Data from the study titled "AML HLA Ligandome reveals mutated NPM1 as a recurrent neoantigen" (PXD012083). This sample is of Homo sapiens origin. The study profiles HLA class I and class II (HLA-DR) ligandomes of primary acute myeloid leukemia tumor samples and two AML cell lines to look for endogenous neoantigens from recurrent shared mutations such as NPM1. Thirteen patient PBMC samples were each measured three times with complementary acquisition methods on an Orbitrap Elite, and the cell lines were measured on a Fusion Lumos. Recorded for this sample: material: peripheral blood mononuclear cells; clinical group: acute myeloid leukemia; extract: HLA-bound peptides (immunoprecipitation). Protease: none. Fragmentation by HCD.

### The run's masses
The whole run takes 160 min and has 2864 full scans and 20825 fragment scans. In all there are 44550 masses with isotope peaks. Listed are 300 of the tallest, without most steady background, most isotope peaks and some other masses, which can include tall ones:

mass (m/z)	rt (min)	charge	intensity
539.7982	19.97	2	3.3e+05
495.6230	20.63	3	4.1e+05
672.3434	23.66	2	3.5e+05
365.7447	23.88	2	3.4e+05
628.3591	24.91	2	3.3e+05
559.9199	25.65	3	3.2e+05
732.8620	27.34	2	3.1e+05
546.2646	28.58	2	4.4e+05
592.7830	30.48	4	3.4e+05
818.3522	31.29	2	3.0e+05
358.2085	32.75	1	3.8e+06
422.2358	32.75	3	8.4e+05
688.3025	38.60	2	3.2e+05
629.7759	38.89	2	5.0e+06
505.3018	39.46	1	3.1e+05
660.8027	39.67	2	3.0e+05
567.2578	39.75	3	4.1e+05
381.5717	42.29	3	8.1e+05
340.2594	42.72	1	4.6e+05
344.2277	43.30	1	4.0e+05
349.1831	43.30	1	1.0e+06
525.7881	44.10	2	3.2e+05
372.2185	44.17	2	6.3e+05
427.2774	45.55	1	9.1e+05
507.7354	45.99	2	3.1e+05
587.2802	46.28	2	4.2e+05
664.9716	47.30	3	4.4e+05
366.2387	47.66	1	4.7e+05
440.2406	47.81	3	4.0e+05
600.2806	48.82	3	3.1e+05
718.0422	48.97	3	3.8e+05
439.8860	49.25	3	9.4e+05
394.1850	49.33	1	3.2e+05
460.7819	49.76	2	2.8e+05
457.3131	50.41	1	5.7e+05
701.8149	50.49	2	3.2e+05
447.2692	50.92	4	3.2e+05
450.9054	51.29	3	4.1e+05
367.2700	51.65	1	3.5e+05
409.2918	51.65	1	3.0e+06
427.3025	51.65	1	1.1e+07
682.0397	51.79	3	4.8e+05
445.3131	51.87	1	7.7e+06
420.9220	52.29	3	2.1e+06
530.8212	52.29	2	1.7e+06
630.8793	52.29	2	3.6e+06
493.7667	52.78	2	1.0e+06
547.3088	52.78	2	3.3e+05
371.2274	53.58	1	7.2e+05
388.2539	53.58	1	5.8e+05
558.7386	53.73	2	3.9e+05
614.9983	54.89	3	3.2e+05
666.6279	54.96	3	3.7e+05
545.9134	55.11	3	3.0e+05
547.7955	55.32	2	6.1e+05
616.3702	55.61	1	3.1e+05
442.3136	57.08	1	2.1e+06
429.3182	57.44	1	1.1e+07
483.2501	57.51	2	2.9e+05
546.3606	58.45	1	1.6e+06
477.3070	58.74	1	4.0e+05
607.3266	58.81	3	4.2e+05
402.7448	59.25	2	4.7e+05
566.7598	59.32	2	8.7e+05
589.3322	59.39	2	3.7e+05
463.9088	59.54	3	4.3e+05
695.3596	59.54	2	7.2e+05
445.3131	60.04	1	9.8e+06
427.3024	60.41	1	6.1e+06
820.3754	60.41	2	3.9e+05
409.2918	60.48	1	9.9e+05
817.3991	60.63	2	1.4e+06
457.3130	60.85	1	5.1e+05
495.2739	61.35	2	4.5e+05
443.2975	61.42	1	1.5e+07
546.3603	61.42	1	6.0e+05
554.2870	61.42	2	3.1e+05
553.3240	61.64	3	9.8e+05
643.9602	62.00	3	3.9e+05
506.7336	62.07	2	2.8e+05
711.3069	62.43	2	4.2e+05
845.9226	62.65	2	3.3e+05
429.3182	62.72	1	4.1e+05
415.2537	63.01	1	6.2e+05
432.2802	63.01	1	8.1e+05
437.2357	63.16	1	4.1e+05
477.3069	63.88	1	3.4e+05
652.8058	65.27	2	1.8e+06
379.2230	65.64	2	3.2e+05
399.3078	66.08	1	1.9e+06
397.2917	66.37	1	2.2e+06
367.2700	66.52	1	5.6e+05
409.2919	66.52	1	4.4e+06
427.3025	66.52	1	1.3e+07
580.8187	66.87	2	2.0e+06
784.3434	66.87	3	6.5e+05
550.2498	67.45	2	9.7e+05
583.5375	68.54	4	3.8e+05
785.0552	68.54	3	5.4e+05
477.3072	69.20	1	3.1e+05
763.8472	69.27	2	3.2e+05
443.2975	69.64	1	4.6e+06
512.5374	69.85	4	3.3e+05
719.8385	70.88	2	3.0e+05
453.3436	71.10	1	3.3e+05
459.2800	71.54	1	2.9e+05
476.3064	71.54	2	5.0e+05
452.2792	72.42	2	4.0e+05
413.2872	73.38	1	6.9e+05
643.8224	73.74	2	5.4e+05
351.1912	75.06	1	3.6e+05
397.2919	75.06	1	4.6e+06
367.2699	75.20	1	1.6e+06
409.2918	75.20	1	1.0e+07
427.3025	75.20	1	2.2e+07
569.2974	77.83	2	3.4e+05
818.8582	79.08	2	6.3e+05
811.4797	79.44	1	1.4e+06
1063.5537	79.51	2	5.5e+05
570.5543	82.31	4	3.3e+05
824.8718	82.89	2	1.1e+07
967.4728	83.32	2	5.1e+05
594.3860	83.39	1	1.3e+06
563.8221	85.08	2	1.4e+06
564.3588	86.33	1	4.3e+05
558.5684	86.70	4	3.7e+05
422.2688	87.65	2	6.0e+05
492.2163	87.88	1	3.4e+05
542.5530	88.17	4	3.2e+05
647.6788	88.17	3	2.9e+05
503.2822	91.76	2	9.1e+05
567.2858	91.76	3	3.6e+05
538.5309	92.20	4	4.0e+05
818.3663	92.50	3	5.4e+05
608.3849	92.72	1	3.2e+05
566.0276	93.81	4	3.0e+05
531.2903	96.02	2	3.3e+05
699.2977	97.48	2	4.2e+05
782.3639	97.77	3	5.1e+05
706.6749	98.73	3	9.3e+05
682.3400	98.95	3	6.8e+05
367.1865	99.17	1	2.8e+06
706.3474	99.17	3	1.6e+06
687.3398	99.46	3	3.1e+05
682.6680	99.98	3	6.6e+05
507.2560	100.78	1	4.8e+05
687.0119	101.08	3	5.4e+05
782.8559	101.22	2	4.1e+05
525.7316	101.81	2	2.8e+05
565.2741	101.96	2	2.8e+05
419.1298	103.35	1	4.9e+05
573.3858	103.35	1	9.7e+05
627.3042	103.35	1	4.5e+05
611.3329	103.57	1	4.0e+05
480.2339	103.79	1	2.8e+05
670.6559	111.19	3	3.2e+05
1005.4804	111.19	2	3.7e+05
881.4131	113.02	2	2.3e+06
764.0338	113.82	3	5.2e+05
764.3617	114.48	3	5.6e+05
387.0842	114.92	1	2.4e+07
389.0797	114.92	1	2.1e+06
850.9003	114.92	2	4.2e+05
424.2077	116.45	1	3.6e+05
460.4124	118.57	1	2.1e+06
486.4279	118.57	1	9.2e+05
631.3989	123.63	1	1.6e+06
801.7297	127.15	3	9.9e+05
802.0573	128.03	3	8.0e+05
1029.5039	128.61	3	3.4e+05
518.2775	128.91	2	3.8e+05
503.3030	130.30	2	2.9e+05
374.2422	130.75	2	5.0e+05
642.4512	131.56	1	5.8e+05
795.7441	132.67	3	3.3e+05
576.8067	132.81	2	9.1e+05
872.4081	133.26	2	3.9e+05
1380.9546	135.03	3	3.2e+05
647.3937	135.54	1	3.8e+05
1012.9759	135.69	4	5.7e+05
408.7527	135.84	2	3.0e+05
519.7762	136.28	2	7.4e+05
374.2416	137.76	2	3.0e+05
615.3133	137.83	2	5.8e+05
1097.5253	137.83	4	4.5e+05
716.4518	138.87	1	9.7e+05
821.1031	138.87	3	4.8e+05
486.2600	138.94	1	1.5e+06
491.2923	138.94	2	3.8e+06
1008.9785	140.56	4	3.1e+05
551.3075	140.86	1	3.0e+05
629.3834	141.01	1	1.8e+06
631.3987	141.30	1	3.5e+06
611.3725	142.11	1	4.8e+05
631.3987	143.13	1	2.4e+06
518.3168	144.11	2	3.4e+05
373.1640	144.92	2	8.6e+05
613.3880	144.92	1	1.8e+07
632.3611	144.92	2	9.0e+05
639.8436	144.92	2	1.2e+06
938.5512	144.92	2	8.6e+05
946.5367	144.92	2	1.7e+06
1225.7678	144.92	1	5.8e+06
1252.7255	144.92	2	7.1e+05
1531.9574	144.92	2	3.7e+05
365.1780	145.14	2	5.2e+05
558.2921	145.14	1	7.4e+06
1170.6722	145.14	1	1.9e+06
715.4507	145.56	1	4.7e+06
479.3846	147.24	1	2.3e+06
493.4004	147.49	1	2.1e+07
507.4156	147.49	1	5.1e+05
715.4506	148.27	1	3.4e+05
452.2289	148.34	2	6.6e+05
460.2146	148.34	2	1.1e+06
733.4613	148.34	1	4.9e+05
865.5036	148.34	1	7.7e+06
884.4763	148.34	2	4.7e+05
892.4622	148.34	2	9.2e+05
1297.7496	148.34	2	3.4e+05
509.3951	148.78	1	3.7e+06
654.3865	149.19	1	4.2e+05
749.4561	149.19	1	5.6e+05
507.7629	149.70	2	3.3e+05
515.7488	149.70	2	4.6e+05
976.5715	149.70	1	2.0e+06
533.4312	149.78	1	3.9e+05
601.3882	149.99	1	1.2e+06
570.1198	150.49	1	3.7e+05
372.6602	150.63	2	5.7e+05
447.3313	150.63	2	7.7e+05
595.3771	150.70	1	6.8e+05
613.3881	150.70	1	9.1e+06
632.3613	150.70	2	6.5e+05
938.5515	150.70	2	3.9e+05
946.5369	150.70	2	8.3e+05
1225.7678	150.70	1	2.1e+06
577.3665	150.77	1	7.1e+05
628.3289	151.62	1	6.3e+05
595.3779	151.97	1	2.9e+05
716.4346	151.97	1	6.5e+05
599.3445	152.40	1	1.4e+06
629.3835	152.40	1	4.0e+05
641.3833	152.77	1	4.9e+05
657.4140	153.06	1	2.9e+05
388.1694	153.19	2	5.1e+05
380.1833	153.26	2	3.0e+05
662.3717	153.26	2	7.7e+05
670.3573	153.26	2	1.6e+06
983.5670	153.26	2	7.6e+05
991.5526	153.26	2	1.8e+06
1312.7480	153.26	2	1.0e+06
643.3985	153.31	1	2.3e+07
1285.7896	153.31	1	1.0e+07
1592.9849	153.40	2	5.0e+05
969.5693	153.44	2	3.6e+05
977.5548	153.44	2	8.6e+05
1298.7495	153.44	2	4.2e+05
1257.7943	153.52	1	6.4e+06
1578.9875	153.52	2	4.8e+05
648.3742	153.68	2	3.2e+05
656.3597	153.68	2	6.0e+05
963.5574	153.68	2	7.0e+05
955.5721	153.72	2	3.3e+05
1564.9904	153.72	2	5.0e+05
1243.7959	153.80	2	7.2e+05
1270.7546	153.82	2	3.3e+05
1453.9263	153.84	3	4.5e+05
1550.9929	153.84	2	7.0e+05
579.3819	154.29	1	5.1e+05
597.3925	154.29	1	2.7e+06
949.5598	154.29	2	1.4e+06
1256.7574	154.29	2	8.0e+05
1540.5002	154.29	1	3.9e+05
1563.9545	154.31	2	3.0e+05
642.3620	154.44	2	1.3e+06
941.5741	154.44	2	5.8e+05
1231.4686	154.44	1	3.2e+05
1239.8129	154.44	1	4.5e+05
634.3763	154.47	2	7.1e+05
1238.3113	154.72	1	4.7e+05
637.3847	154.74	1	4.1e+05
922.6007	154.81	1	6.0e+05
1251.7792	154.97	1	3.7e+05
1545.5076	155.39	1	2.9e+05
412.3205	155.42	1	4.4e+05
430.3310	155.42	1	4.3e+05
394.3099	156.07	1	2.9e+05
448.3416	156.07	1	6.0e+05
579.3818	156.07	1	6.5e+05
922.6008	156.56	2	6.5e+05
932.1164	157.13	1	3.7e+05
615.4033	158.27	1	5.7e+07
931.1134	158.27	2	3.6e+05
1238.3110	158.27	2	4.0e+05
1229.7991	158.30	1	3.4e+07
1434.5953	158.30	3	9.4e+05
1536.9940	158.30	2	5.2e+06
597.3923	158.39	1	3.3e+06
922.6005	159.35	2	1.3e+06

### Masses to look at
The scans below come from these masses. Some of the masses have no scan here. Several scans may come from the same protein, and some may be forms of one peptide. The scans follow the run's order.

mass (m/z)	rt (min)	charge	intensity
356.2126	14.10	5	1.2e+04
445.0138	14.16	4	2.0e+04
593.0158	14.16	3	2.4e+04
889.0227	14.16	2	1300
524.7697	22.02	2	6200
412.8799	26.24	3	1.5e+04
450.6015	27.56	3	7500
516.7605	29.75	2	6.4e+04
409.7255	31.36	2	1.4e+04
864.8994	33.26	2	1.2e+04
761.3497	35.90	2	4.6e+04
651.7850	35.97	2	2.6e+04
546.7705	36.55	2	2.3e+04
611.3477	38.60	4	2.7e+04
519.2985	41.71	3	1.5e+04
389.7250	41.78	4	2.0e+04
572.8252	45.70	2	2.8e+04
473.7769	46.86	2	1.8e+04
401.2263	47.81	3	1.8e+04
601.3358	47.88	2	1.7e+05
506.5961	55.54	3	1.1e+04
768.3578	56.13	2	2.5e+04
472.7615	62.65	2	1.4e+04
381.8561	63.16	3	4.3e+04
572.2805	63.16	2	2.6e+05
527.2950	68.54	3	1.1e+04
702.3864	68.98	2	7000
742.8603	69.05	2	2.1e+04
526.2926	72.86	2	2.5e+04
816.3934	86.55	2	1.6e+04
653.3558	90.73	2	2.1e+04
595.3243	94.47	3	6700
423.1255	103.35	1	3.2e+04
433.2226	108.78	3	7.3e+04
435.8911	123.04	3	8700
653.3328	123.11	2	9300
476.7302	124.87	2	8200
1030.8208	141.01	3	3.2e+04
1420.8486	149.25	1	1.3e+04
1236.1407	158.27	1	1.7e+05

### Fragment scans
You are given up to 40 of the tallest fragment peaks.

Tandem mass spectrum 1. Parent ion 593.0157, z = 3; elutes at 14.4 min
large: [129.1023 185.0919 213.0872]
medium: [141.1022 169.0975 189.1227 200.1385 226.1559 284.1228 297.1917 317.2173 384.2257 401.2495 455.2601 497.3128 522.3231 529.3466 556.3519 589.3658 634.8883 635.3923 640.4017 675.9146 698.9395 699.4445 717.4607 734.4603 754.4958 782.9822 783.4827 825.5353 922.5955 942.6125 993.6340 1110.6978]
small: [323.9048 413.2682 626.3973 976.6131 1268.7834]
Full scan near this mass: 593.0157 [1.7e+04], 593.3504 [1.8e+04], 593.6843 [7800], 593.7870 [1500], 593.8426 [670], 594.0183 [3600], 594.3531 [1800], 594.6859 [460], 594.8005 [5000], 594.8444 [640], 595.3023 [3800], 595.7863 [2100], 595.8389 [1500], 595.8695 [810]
Interpretation: PDPAKSAPAPKKGSKKAV
Confidence: 99%
Peak labels:
189.1227: y2
317.2173: y3
589.3658: y6
717.4607: y7
942.6125: y9
1110.6978: y11
1268.7834: y13
634.8883: y13++
698.9395: y14++
734.4603: y15++
782.9822: y16++
522.3231: y16+++
213.0872: b2
699.4445: y7-H2O
185.0919: a2
284.1228: internal-DPA
297.1917: internal-PAK
384.2257: internal-PAKS
401.2495: internal-KKGS
455.2601: internal-PAKSA
626.3973: internal-PKKGSK
635.3923: y13++ M+1
783.4827: y16++ M+1

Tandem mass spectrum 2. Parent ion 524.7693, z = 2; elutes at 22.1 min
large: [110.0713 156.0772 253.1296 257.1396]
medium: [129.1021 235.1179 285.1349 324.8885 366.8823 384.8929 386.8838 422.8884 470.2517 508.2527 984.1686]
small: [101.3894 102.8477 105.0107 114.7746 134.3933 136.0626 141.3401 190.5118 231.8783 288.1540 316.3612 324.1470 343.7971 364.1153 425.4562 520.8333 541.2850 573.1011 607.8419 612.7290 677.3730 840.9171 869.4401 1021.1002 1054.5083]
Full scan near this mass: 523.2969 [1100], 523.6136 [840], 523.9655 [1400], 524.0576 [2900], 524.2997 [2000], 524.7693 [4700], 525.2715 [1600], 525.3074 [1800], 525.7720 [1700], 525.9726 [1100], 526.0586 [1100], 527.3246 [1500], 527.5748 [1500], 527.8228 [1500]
Interpretation: HFGKAPGTPH
Confidence: 90%
Peak labels:
156.0772: y1
253.1296: y2
508.2527: y5
285.1349: b2
470.2517: b4
541.2850: b5
235.1179: y2-H2O
324.1470: b3-H2O
257.1396: a2
110.0713: imm. H

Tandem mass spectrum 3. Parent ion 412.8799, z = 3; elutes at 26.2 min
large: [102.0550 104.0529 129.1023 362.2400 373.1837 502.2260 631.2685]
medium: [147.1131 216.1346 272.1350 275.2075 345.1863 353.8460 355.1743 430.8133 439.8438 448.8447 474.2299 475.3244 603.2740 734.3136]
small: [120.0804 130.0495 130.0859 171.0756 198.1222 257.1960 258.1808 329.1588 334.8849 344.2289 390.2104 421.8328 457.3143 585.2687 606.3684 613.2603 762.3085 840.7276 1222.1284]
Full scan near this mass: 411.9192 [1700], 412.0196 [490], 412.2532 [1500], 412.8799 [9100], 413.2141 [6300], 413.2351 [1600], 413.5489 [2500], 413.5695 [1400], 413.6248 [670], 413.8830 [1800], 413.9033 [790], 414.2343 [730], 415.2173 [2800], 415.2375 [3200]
Interpretation: RDTEEMLSKK
Confidence: 99%
Peak labels:
147.1131: y1
275.2075: y2
362.2400: y3
475.3244: y4
606.3684: y5
272.1350: b2
373.1837: b3
502.2260: b4
631.2685: b5
762.3085: b6
129.1023: y1-H2O
130.0859: y1-NH3
257.1960: y2-H2O
258.1808: y2-NH3
344.2289: y3-H2O
457.3143: y4-H2O
355.1743: b3-H2O
613.2603: b5-H2O
345.1863: a3
474.2299: a4
603.2740: a5
734.3136: a6
198.1222: internal-SK-H2O
216.1346: internal-SK
102.0550: imm. E
104.0529: imm. M

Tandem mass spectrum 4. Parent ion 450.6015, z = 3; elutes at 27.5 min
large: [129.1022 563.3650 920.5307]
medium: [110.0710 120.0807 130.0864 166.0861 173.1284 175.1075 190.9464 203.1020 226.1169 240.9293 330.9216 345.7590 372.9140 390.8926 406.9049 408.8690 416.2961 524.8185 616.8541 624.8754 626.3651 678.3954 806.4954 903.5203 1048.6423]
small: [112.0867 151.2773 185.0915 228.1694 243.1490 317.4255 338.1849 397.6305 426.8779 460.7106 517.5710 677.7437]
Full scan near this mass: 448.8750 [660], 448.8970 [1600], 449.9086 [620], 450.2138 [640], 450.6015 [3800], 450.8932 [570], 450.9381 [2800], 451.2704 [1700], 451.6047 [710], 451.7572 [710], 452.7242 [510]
Interpretation: TTVKNKDIRKF
Confidence: 99%
Peak labels:
166.0861: y1
563.3650: y4
678.3954: y5
806.4954: y6
920.5307: y7
1048.6423: y8
524.8185: y8++
624.8754: y10++
203.1020: b2
185.0915: b2-H2O
175.1075: a2
228.1694: internal-VK
112.0867: imm. R-NH3
120.0807: imm. F

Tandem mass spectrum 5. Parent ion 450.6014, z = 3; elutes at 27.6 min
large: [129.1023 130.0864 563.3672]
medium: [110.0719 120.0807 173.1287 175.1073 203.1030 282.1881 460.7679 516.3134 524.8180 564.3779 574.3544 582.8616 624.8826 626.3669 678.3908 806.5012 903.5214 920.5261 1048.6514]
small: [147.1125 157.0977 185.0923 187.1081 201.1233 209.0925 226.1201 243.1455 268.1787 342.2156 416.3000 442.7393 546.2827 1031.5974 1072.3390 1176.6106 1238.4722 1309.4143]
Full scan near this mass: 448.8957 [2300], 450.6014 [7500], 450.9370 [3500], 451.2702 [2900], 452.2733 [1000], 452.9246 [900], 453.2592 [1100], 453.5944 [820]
Same precursor as scan 4 and at about the same time. Recurring here: scan 4's b2, y4, y5, y6, y7, y8++ and y10++.
Interpretation: TTVKNKDIRKF
Confidence: 99%
Peak labels:
563.3672: y4
282.1881: y4++
678.3908: y5
806.5012: y6
920.5261: y7
460.7679: y7++
524.8180: y8++
574.3544: y9++
624.8826: y10++
203.1030: b2
903.5214: y7-NH3
1031.5974: y8-NH3
516.3134: y8-NH3++
185.0923: b2-H2O
175.1073: a2
173.1287: internal-TV-CO
201.1233: internal-TV
243.1455: internal-KN
342.2156: internal-VKN
120.0807: imm. F

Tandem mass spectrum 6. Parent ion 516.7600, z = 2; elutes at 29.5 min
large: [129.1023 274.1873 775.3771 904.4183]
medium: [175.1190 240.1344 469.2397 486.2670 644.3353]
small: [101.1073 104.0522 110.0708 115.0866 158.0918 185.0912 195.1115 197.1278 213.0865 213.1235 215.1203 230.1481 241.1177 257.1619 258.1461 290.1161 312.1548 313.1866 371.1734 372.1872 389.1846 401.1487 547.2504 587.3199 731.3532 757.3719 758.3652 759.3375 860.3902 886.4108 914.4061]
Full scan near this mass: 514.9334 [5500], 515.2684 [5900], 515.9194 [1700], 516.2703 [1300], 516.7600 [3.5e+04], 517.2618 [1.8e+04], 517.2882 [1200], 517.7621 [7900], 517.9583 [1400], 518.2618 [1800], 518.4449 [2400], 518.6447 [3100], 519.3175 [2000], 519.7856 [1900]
Interpretation: KEMGTPDVR
Confidence: 99%
Peak labels:
175.1190: y1
274.1873: y2
486.2670: y4
587.3199: y5
644.3353: y6
775.3771: y7
904.4183: y8
258.1461: b2
389.1846: b3
547.2504: b5
759.3375: b7
158.0918: y1-NH3
257.1619: y2-NH3
372.1872: y3-NH3
469.2397: y4-NH3
757.3719: y7-H2O
886.4108: y8-H2O
240.1344: b2-H2O
241.1177: b2-NH3
371.1734: b3-H2O
101.1073: a1
230.1481: a2
185.0912: internal-PD-CO
213.0865: internal-PD
290.1161: internal-MGT
312.1548: internal-PDV
104.0522: imm. M

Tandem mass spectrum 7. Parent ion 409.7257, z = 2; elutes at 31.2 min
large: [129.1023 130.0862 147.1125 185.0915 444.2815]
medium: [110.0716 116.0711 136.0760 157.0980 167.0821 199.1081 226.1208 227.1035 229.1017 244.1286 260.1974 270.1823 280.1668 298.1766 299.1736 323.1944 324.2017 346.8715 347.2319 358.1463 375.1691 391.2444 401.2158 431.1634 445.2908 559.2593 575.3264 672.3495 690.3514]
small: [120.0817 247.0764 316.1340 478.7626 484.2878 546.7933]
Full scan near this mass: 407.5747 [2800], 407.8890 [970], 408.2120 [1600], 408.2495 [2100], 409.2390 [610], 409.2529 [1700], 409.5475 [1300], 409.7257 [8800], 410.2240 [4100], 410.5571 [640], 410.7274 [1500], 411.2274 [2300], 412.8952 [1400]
Interpretation: unknown

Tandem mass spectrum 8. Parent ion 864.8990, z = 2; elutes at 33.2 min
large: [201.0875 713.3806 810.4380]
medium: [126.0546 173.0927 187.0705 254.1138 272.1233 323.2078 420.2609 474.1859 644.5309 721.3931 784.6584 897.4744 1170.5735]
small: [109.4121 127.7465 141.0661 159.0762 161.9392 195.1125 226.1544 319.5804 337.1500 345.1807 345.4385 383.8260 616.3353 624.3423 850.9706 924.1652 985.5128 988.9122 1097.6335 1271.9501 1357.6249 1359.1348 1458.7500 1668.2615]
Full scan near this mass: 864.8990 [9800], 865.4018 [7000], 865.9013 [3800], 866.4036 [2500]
Interpretation: EAATGEDASSPPPKTEAA
Confidence: 90%
Peak labels:
616.3353: y6
713.3806: y7
810.4380: y8
897.4744: y9
1170.5735: y12
201.0875: b2
272.1233: b3
254.1138: b3-H2O
173.0927: a2
141.0661: internal-TG-H2O
159.0762: internal-TG
187.0705: internal-GE
195.1125: internal-PP
226.1544: internal-PK
323.2078: internal-PPK
420.2609: internal-PPPK

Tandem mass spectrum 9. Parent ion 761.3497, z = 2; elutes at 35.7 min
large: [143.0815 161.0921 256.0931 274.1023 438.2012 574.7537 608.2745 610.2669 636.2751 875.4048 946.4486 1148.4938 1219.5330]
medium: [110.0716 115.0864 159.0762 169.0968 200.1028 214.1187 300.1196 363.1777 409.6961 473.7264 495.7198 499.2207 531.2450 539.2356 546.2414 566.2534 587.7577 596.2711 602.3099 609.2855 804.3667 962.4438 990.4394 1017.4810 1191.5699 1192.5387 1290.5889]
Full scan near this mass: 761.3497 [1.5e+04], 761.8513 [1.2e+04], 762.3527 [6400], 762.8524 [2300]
Interpretation: ASDPQHPAASEGAAAAA
Confidence: 99%
Peak labels:
161.0921: y2
159.0762: b2
274.1023: b3
499.2207: b5
636.2751: b6
804.3667: b8
875.4048: b9
438.2012: b9++
962.4438: b10
546.2414: b11++
1148.4938: b12
574.7537: b12++
1219.5330: b13
610.2669: b13++
1290.5889: b14
143.0815: y2-H2O
214.1187: y3-H2O
256.0931: b3-H2O
608.2745: a6
169.0968: internal-PA
200.1028: internal-GAA
300.1196: internal-SDP
363.1777: internal-PQH
110.0716: imm. H

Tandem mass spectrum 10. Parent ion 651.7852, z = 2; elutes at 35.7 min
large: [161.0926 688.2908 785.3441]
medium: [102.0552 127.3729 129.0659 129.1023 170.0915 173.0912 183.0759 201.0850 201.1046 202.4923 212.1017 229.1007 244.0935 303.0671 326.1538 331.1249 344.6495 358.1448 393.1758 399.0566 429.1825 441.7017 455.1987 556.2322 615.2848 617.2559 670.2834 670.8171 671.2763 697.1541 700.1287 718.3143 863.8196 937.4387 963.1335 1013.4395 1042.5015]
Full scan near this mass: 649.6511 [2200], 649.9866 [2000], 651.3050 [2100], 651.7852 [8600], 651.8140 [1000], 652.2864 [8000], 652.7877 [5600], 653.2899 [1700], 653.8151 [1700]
Interpretation: AGDSKNDPPMEAA
Confidence: 99%
Peak labels:
161.0926: y2
615.2848: y6
129.0659: b2
244.0935: b3
331.1249: b4
688.2908: b7
344.6495: b7++
785.3441: b8
393.1758: b8++
441.7017: b9++
1013.4395: b10
556.2322: b6-NH3
670.2834: b7-H2O
201.1046: internal-PM-CO
229.1007: internal-PM
326.1538: internal-PPM
358.1448: internal-PME
429.1825: internal-PMEA
455.1987: internal-PPME
102.0552: imm. E

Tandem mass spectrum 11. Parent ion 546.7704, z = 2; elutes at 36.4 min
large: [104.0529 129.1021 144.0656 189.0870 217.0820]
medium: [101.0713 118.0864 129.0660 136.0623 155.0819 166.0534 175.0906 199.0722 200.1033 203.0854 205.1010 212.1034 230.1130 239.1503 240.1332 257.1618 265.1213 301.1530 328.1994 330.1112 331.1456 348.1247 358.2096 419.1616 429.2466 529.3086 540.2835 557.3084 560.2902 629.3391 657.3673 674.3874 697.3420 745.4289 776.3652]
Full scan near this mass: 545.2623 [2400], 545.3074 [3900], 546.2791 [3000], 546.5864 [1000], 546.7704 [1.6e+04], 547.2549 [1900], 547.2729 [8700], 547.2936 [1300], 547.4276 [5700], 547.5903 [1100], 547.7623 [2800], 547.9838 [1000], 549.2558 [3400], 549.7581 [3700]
Interpretation: DTMAQKTQAV
Confidence: 99%
Peak labels:
118.0864: y1
674.3874: y6
745.4289: y7
217.0820: b2
348.1247: b3
419.1616: b4
776.3652: b7
199.0722: b2-H2O
330.1112: b3-H2O
189.0870: a2
175.0906: internal-MA-CO
200.1033: internal-AQ
203.0854: internal-MA
212.1034: internal-TQ-H2O
230.1130: internal-TQ
257.1618: internal-QK
301.1530: internal-TQA
328.1994: internal-AQK
331.1456: internal-MAQ
358.2096: internal-QKT
429.2466: internal-AQKT
101.0713: imm. Q
104.0529: imm. M

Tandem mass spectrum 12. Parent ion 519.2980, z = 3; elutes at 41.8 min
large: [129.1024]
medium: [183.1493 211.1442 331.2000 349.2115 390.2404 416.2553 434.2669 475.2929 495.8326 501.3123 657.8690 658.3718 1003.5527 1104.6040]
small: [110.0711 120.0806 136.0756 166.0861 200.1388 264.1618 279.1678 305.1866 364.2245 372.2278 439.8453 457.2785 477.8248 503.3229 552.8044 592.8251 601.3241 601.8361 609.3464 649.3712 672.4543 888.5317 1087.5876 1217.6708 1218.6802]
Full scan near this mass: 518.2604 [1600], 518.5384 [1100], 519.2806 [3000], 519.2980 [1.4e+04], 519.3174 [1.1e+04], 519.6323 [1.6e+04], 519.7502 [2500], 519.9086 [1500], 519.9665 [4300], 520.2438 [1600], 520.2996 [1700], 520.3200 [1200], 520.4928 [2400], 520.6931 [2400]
Interpretation: (+42.01)-AKPLTDSEKRKQI
Confidence: 99%
Peak labels:
672.4543: y5
888.5317: y7
1003.5527: y8
1104.6040: y9
552.8044: y9++
1217.6708: y10
609.3464: y10++
657.8690: y11++
1087.5876: y9-NH3
649.3712: y11-NH3++
658.3718: y11++ M+1
1218.6802: y10 M+1

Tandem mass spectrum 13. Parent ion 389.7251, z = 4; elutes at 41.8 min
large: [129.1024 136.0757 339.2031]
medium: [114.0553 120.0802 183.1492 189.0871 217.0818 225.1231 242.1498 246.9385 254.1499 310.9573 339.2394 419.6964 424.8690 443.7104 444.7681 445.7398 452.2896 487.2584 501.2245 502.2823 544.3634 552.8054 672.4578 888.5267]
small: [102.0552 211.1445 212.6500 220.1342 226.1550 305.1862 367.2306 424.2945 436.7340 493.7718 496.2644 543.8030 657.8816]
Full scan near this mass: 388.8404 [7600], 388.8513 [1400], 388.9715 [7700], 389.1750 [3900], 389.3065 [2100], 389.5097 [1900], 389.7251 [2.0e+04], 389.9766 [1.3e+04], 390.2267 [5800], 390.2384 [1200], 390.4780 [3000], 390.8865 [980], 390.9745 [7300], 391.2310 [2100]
Same neutral mass as scan 12, at another charge and at about the same time. Recurring here: scan 12's y5, y7, y9++ and y11++.
Interpretation: (+42.01)-AKPLTDSEKRKQI
Confidence: 99%
Peak labels:
544.3634: y4
672.4578: y5
888.5267: y7
444.7681: y7++
502.2823: y8++
552.8054: y9++
657.8816: y11++
114.0553: b1
242.1498: b2
339.2031: b3
452.2896: b4
493.7718: y8-NH3++
543.8030: y9-H2O++
225.1231: b2-NH3
424.2945: a4
339.2394: internal-KPL
102.0552: imm. E

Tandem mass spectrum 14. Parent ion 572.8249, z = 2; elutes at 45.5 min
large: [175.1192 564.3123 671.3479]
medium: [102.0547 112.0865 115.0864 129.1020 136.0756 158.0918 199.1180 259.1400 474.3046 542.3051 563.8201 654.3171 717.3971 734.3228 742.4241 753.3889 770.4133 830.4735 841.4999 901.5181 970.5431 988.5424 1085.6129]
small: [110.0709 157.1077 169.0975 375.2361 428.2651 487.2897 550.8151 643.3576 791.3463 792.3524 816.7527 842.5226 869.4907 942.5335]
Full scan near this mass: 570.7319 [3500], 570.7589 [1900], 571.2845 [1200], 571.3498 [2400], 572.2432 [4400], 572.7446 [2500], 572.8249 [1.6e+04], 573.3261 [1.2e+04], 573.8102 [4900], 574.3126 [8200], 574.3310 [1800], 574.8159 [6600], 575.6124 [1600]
Interpretation: RSAINEVVTR
Confidence: 99%
Peak labels:
175.1192: y1
375.2361: y3
474.3046: y4
717.3971: y6
830.4735: y7
901.5181: y8
988.5424: y9
428.2651: b4
542.3051: b5
671.3479: b6
770.4133: b7
869.4907: b8
970.5431: b9
157.1077: y1-H2O
158.0918: y1-NH3
259.1400: y2-NH3
654.3171: b6-NH3
753.3889: b7-NH3
643.3576: a6
742.4241: a7
942.5335: a9
563.8201: precursor-H2O++
564.3123: precursor-NH3++
102.0547: imm. E
112.0865: imm. R-NH3

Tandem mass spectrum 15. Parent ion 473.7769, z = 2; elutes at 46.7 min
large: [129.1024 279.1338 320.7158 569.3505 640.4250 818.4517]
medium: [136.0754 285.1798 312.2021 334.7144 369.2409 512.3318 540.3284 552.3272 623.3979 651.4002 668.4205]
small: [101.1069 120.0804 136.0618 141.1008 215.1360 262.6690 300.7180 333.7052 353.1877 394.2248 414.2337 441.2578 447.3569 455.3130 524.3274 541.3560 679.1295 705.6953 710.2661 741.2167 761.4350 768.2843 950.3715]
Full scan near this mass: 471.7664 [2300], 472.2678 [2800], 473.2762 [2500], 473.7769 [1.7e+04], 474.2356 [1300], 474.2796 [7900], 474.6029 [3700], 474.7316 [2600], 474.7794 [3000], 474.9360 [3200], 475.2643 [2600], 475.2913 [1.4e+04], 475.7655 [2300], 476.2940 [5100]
Interpretation: KGIRNVPY
Confidence: 99%
Peak labels:
279.1338: y2
761.4350: y6
818.4517: y7
455.3130: b4
569.3505: b5
285.1798: b5++
668.4205: b6
334.7144: b6++
552.3272: b5-NH3
651.4002: b6-NH3
101.1069: a1
541.3560: a5
640.4250: a6
441.2578: internal-GIRN
136.0754: imm. Y

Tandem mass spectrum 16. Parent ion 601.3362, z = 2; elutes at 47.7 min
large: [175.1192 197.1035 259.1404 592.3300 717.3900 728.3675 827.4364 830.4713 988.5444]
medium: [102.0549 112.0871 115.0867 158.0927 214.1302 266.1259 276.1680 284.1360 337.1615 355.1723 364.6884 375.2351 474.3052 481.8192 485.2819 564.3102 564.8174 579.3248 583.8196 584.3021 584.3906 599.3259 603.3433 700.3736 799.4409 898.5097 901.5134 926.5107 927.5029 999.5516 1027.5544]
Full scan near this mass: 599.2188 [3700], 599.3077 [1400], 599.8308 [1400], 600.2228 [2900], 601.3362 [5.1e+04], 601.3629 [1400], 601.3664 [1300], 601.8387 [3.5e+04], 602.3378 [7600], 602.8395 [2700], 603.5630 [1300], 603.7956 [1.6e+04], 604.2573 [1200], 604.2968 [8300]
Against scan 14, the neutral mass is about 57.02 Da heavier. Recurring here: scan 14's y1, y3, y4, y6, y7, y8 and y9. Moved by the same mass: scan 14's b4 to 485.2819 (b5 here), b5 to 599.3259 (b6 here), b6 to 728.3675 (b7 here), b7 to 827.4364 (b8 here), b8 to 926.5107 (b9 here).
Interpretation: GRSAINEVVTR
Confidence: 99%
Peak labels:
175.1192: y1
276.1680: y2
375.2351: y3
474.3052: y4
603.3433: y5
717.3900: y6
830.4713: y7
901.5134: y8
988.5444: y9
214.1302: b2
485.2819: b5
599.3259: b6
728.3675: b7
364.6884: b7++
827.4364: b8
926.5107: b9
1027.5544: b10
158.0927: y1-NH3
259.1404: y2-NH3
564.3102: y10-NH3++
197.1035: b2-NH3
284.1360: b3-NH3
355.1723: b4-NH3
700.3736: a7
799.4409: a8
898.5097: a9
592.3300: precursor-H2O++
102.0549: imm. E
112.0871: imm. R-NH3

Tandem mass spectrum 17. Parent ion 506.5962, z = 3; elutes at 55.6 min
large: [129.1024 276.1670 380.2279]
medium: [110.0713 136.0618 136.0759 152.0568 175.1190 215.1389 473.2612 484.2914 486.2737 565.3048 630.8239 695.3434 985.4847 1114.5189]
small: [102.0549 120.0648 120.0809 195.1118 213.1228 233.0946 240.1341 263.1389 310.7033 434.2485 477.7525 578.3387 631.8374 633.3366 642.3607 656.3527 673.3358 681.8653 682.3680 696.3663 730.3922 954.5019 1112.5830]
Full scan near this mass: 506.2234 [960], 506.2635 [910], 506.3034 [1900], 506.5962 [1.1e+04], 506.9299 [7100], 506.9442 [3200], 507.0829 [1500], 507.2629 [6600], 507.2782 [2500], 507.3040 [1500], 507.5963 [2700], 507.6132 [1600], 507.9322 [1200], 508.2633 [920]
Interpretation: KEMGTPDVRIDTR
Confidence: 99%
Peak labels:
175.1190: y1
276.1670: y2
380.2279: y6++
486.2737: y8++
565.3048: y10++
630.8239: y11++
695.3434: y12++
954.5019: y8-NH3
477.7525: y8-NH3++
1112.5830: y10-NH3
240.1341: b2-H2O
484.2914: internal-DVRI
696.3663: internal-PDVRID
102.0549: imm. E

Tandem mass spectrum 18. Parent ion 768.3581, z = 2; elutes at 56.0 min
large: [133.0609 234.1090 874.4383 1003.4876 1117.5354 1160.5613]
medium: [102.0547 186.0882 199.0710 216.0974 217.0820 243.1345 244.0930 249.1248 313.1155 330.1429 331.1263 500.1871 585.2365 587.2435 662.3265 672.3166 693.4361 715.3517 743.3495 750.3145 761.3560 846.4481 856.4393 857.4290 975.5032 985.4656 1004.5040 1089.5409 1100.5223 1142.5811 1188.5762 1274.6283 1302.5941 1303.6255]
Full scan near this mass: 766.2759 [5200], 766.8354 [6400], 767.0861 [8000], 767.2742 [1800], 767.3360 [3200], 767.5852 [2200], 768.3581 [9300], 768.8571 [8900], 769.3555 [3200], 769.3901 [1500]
Interpretation: EFQREALENANTN
Confidence: 99%
Peak labels:
133.0609: y1
234.1090: y2
761.3560: b6
874.4383: b7
1003.4876: b8
1117.5354: b9
1188.5762: b10
1302.5941: b11
216.0974: y2-H2O
217.0820: y2-NH3
330.1429: y3-H2O
331.1263: y3-NH3
672.3166: b5-H2O
743.3495: b6-H2O
856.4393: b7-H2O
857.4290: b7-NH3
985.4656: b8-H2O
1100.5223: b9-NH3
102.0547: a1
249.1248: a2
846.4481: a7
1089.5409: a9
186.0882: internal-NA
243.1345: internal-LE
244.0930: internal-EN

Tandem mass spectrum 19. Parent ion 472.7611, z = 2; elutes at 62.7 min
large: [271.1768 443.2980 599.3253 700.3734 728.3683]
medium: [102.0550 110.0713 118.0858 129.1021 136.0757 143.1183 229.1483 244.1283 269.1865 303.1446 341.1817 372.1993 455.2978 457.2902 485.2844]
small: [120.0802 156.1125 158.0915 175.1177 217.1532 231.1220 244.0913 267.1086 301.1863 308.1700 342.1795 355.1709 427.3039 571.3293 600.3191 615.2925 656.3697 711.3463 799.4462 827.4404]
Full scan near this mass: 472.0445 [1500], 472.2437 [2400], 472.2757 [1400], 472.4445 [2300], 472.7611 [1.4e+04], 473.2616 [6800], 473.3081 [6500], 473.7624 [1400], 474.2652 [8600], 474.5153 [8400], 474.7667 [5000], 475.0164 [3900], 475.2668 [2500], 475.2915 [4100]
Against scan 16, the neutral mass is about 257.15 Da lighter. Shared peaks include that scan's b5, b6, b7 and b8. Moved by the same mass: that scan's y3 to 118.0858 (y1 here), y4 to 217.1532 (y2 here).
Interpretation: GRSAINEVV
Confidence: 99%
Peak labels:
118.0858: y1
217.1532: y2
372.1993: b4
485.2844: b5
599.3253: b6
728.3683: b7
827.4404: b8
355.1709: b4-NH3
711.3463: b7-NH3
457.2902: a5
571.3293: a6
700.3734: a7
799.4462: a8
102.0550: imm. E

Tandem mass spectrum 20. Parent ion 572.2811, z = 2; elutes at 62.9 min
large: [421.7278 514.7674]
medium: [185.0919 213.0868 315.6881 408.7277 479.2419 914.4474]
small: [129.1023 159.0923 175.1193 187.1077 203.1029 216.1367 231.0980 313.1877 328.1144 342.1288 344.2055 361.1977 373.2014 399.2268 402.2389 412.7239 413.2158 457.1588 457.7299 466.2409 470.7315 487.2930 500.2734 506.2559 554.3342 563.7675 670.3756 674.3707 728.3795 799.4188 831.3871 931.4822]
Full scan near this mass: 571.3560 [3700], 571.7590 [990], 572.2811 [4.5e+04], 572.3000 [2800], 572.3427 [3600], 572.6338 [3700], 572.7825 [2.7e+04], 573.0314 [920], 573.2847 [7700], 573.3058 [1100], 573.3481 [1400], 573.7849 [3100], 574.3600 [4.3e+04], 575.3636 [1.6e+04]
Interpretation: DPDEVARRW
Confidence: 99%
Peak labels:
361.1977: y2
344.2055: y5++
408.7277: y6++
931.4822: y7
466.2409: y7++
514.7674: y8++
213.0868: b2
328.1144: b3
457.1588: b4
500.2734: y3-NH3
670.3756: y5-NH3
799.4188: y6-NH3
914.4474: y7-NH3
457.7299: y7-NH3++
506.2559: y8-NH3++
185.0919: a2
563.7675: precursor-NH3++
342.1288: internal-PDE
159.0923: imm. W

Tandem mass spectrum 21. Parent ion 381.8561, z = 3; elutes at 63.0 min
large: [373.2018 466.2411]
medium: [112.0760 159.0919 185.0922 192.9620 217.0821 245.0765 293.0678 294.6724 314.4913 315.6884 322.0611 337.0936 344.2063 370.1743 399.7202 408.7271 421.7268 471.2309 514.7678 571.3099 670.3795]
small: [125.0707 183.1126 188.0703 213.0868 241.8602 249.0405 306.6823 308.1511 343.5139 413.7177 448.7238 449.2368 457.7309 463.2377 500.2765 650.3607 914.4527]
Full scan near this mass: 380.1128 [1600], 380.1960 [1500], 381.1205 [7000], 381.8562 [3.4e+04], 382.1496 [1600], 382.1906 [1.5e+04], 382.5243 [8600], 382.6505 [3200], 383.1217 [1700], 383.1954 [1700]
Same neutral mass as scan 20, in a different charge state and at about the same time. The peaks in common include that scan's b2, y5++, y6++, y7++ and y8++.
Interpretation: DPDEVARRW
Confidence: 99%
Peak labels:
294.6724: y4++
344.2063: y5++
408.7271: y6++
466.2411: y7++
514.7678: y8++
343.5139: y8+++
213.0868: b2
500.2765: y3-NH3
571.3099: y4-NH3
670.3795: y5-NH3
399.7202: y6-H2O++
914.4527: y7-NH3
457.7309: y7-NH3++
185.0922: a2
217.0821: internal-DE-CO
245.0765: internal-DE
159.0919: imm. W

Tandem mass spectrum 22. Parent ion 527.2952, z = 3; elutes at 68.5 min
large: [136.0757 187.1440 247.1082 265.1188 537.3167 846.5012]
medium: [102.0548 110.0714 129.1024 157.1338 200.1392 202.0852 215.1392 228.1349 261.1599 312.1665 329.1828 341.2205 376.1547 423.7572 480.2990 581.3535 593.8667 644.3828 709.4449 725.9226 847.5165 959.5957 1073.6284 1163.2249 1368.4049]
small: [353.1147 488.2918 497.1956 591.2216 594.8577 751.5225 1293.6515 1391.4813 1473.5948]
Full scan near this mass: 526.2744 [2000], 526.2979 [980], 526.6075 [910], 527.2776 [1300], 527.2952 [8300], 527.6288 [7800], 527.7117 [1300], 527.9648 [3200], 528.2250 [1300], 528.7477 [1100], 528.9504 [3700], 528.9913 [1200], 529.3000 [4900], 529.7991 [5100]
Interpretation: EYTINIHKRIHGV
Confidence: 99%
Peak labels:
312.1665: y3
581.3535: y5
709.4449: y6
846.5012: y7
423.7572: y7++
959.5957: y8
480.2990: y8++
1073.6284: y9
537.3167: y9++
593.8667: y10++
644.3828: y11++
725.9226: y12++
376.1547: b3-H2O
102.0548: a1
265.1188: a2
187.1440: internal-TI-CO
200.1392: internal-IN-CO
215.1392: internal-TI
228.1349: internal-IN
329.1828: internal-TIN
341.2205: internal-INI
110.0714: imm. H
136.0757: imm. Y

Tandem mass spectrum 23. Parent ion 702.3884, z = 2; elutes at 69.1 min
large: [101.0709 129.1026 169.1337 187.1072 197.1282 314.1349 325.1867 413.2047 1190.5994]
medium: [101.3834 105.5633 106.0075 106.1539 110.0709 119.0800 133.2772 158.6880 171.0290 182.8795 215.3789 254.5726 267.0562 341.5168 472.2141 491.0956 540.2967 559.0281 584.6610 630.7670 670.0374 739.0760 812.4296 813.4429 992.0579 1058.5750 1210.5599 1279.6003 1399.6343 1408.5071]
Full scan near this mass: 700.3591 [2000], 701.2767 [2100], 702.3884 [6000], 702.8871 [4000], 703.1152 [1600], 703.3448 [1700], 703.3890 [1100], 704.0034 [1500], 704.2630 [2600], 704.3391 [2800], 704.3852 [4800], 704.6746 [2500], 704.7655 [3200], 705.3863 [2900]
Interpretation: no reliable match

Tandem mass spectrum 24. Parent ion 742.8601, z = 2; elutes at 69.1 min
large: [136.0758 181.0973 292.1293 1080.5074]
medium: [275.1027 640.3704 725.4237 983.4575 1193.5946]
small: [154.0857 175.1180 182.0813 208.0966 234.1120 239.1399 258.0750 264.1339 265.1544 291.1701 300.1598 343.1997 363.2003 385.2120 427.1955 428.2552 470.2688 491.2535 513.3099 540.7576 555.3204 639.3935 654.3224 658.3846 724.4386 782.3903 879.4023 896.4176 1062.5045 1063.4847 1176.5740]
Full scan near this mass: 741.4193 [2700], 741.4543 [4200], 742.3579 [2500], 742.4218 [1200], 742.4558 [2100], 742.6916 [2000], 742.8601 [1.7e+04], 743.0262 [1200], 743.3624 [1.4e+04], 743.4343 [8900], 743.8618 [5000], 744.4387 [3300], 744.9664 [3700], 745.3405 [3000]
Interpretation: YQLPSNQYQSTR
Confidence: 99%
Peak labels:
175.1180: y1
363.2003: y3
491.2535: y4
654.3224: y5
782.3903: y6
896.4176: y7
983.4575: y8
1080.5074: y9
540.7576: y9++
1193.5946: y10
292.1293: b2
879.4023: y7-NH3
1062.5045: y9-H2O
1063.4847: y9-NH3
1176.5740: y10-NH3
275.1027: b2-NH3
264.1339: a2
427.1955: internal-PSNQ
136.0758: imm. Y

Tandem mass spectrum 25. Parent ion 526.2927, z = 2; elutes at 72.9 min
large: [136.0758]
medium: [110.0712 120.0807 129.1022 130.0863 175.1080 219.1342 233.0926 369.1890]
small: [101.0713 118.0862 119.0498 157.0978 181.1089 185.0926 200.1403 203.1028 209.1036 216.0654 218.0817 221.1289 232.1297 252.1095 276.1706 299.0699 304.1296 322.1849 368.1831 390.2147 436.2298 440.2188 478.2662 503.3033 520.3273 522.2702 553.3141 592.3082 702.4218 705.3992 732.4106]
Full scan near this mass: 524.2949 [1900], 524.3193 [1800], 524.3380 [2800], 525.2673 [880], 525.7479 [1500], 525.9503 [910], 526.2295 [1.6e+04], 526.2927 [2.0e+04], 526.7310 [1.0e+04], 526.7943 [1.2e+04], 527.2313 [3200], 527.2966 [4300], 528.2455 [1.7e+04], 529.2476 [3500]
Interpretation: TTFKNLQTV
Confidence: 99%
Peak labels:
118.0862: y1
219.1342: y2
702.4218: y6
203.1028: b2
478.2662: b4
592.3082: b5
705.3992: b6
185.0926: b2-H2O
175.1080: a2
390.2147: internal-FKN
101.0713: imm. Q
120.0807: imm. F

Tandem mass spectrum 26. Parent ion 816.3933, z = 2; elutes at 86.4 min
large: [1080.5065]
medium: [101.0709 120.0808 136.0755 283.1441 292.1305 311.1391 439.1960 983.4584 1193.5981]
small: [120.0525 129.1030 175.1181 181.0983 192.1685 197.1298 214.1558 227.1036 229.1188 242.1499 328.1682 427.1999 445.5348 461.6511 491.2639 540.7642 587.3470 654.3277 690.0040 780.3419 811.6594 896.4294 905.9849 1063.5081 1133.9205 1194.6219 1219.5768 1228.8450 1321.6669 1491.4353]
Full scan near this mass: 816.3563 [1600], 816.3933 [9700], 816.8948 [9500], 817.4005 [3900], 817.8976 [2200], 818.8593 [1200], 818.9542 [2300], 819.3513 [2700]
Relative to scan 24, this peptide measures about 147.07 Da heavier. The peaks in common include that scan's y1, y4, y5, y7, y8, y9, y9++ and y10. Moved by the same mass: that scan's b2 to 439.1960 (b3 here).
Interpretation: FYQLPSNQYQSTR
Confidence: 99%
Peak labels:
175.1181: y1
491.2639: y4
654.3277: y5
896.4294: y7
983.4584: y8
1080.5065: y9
540.7642: y9++
1193.5981: y10
1321.6669: y11
311.1391: b2
439.1960: b3
283.1441: a2
214.1558: internal-QL-CO
242.1499: internal-QL
292.1305: internal-YQ
101.0709: imm. Q
120.0808: imm. F
136.0755: imm. Y

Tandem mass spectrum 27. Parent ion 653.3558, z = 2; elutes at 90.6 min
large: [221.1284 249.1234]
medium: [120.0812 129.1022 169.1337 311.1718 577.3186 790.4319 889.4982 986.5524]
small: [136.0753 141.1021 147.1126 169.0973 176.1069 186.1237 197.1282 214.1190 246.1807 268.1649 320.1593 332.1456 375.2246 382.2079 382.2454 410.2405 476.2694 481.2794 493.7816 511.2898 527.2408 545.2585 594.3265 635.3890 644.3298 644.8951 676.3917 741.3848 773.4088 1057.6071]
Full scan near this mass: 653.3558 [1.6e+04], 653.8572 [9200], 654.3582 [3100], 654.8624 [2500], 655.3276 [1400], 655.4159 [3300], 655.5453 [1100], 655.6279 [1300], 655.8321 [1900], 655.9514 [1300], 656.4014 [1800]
Interpretation: TFAPVNVTTEVK
Confidence: 99%
Peak labels:
147.1126: y1
246.1807: y2
375.2246: y3
476.2694: y4
577.3186: y5
676.3917: y6
790.4319: y7
889.4982: y8
986.5524: y9
493.7816: y9++
249.1234: b2
320.1593: b3
129.1022: y1-H2O
773.4088: y7-NH3
594.3265: y11-NH3++
221.1284: a2
141.1021: internal-AP-CO
169.0973: internal-AP
169.1337: internal-PV-CO
186.1237: internal-VN-CO
197.1282: internal-PV
214.1190: internal-VN
268.1649: internal-APV
311.1718: internal-PVN
332.1456: internal-TTE
382.2079: internal-APVN
410.2405: internal-PVNV
511.2898: internal-PVNVT
120.0812: imm. F

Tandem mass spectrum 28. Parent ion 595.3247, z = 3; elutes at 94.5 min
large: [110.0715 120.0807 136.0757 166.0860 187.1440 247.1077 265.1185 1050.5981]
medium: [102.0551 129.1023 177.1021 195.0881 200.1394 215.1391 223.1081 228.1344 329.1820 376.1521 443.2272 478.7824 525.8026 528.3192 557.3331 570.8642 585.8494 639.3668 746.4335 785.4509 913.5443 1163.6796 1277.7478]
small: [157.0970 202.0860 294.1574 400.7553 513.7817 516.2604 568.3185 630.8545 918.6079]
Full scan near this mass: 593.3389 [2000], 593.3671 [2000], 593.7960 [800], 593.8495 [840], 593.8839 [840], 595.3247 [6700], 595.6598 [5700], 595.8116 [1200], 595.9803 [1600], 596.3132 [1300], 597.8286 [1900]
Against scan 22, the neutral mass is about 204.09 Da heavier. Shifted by that mass, divided by the ion's charge: that scan's y3 to 516.2604 (y5 here), y5 to 785.4509 (y7 here), y6 to 913.5443 (y8 here), y7 to 1050.5981 (y9 here), y7++ to 525.8026 (y9++ here).
Interpretation: EYTINIHKRIHGVGF
Confidence: 99%
Peak labels:
166.0860: y1
223.1081: y2
516.2604: y5
785.4509: y7
913.5443: y8
1050.5981: y9
525.8026: y9++
1163.6796: y10
1277.7478: y11
639.3668: y11++
746.4335: y13++
630.8545: y11-NH3++
376.1521: b3-H2O
102.0551: a1
265.1185: a2
129.1023: internal-GV-CO
157.0970: internal-GV
187.1440: internal-TI-CO
195.0881: internal-HG
200.1394: internal-IN-CO
215.1391: internal-TI
228.1344: internal-IN
294.1574: internal-HGV
329.1820: internal-TIN
110.0715: imm. H
120.0807: imm. F
136.0757: imm. Y

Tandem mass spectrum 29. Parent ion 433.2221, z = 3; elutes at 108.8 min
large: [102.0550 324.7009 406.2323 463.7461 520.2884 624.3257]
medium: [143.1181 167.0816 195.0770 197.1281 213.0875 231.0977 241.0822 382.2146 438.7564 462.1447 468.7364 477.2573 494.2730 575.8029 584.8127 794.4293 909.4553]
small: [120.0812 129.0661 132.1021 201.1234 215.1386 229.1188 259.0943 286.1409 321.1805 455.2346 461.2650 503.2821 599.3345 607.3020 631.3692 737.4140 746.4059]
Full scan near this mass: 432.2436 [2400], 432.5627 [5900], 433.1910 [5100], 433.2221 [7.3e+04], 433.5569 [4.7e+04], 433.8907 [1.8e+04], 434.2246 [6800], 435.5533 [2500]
Interpretation: EELDGLFRRY
Confidence: 98%
Peak labels:
321.1805: y4++
406.2323: y6++
463.7461: y7++
520.2884: y8++
584.8127: y9++
259.0943: b2
477.2573: y3-NH3
624.3257: y4-NH3
737.4140: y5-NH3
794.4293: y6-NH3
909.4553: y7-NH3
455.2346: y7-NH3++
575.8029: y9-H2O++
241.0822: b2-H2O
102.0550: a1
231.0977: a2
201.1234: internal-LD-CO
229.1188: internal-LD
286.1409: internal-LDG
120.0812: imm. F

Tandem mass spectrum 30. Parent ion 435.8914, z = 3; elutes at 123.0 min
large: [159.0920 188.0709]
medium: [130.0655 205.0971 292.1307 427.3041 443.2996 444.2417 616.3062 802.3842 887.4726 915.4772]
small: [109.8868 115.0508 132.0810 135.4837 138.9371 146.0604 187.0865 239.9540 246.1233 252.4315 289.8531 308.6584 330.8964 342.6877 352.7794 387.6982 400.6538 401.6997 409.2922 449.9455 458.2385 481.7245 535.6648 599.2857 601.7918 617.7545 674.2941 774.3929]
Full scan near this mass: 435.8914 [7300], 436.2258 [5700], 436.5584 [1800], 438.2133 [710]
Interpretation: KTRDDWLVSW
Confidence: 99%
Peak labels:
205.0971: y1
292.1307: y2
616.3062: b5
308.6584: b5++
802.3842: b6
401.6997: b6++
915.4772: b7
458.2385: b7++
187.0865: y1-H2O
599.2857: b5-NH3
774.3929: a6
887.4726: a7
159.0920: imm. W

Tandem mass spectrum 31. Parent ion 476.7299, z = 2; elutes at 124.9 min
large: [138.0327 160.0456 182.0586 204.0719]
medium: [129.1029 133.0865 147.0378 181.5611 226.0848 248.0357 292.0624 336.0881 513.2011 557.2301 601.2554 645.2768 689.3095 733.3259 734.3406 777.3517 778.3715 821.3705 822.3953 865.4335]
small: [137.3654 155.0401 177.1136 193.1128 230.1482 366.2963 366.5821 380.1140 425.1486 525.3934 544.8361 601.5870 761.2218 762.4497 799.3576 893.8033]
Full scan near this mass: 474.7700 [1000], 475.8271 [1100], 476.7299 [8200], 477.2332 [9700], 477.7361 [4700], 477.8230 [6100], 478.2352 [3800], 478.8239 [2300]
Interpretation: no peptide assigned

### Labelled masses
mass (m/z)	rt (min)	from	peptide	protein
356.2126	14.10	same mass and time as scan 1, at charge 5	PDPAKSAPAPKKGSKKAV	H2BC9 (or a close relative)
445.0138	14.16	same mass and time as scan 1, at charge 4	PDPAKSAPAPKKGSKKAV	H2BC9 (or a close relative)
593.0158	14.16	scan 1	PDPAKSAPAPKKGSKKAV	H2BC9 (or a close relative)
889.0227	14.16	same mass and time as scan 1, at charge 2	PDPAKSAPAPKKGSKKAV	H2BC9 (or a close relative)
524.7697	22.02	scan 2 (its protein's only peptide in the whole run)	HFGKAPGTPH	RPL18 (rests on one peptide)
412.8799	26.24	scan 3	RDTEEMLSKK	CHMP4B
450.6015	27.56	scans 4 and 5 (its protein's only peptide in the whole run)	TTVKNKDIRKF	RPL9 (rests on one peptide)
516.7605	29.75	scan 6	KEMGTPDVR	RPL31
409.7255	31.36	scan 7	unlabelled	-
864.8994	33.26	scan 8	EAATGEDASSPPPKTEAA	VAT1
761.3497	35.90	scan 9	ASDPQHPAASEGAAAAA	VAT1
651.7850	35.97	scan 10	AGDSKNDPPMEAA	EEF1A1 (or a close relative)
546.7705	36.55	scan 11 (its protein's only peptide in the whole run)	DTMAQKTQAV	C5AR1 (rests on one peptide)
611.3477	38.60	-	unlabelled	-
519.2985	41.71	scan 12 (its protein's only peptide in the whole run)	(+42.01)-AKPLTDSEKRKQI	PYGB (rests on one peptide)
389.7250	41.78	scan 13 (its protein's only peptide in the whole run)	(+42.01)-AKPLTDSEKRKQI	PYGB (rests on one peptide)
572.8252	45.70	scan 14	RSAINEVVTR	RPL31
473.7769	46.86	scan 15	KGIRNVPY	RPL31
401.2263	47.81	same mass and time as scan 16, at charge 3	GRSAINEVVTR	RPL31
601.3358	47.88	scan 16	GRSAINEVVTR	RPL31
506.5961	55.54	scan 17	KEMGTPDVRIDTR	RPL31
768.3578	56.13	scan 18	EFQREALENANTN	CHMP4B
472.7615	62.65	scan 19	GRSAINEVV	RPL31
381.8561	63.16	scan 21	DPDEVARRW	ETS1 (or a close relative)
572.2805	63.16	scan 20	DPDEVARRW	ETS1 (or a close relative)
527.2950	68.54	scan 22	EYTINIHKRIHGV	RPL31
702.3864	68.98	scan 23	unlabelled	-
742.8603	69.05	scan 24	YQLPSNQYQSTR	MMP8
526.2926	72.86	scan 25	TTFKNLQTV	RPL31
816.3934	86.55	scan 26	FYQLPSNQYQSTR	MMP8
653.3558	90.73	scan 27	TFAPVNVTTEVK	EEF1A1 (or a close relative)
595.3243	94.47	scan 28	EYTINIHKRIHGVGF	RPL31
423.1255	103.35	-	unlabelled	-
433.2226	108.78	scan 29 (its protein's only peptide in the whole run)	EELDGLFRRY	MEF2D (rests on one peptide)
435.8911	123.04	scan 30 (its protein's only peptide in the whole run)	KTRDDWLVSW	PRKDC (rests on one peptide)
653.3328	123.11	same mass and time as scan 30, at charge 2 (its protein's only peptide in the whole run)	KTRDDWLVSW	PRKDC (rests on one peptide)
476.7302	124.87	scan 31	unlabelled	-
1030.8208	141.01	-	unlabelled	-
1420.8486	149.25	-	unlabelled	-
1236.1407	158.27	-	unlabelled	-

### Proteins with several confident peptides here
- Scans 3 and 18: 2 peptides of Charged multivesicular body protein 4b (CHMP4B, Q9H444). These scans cover residues 30-39 and 90-102 of its 224 residues.
- Scans 6, 14, 15, 16, 17, 19, 22, 25 and 28: 9 peptides of Large ribosomal subunit protein eL31 (RPL31, P62899). These scans cover residues 13-38, 55-67, 75-82 and 112-120 of its 125 residues.
- Scans 8 and 9: 2 peptides of Synaptic vesicle membrane protein VAT-1 homolog (VAT1, Q99536). These scans cover residues 9-42 of its 393 residues.
- Scans 10 and 27: 2 peptides of Elongation factor 1-alpha 1 (EEF1A1, P68104). These scans cover residues 279-290 and 326-338 of its 462 residues. Each could also come from a close relative.
- Scans 24 and 26: 2 peptides of Neutrophil collagenase (MMP8, P22894). These scans cover residues 40-52 of its 467 residues.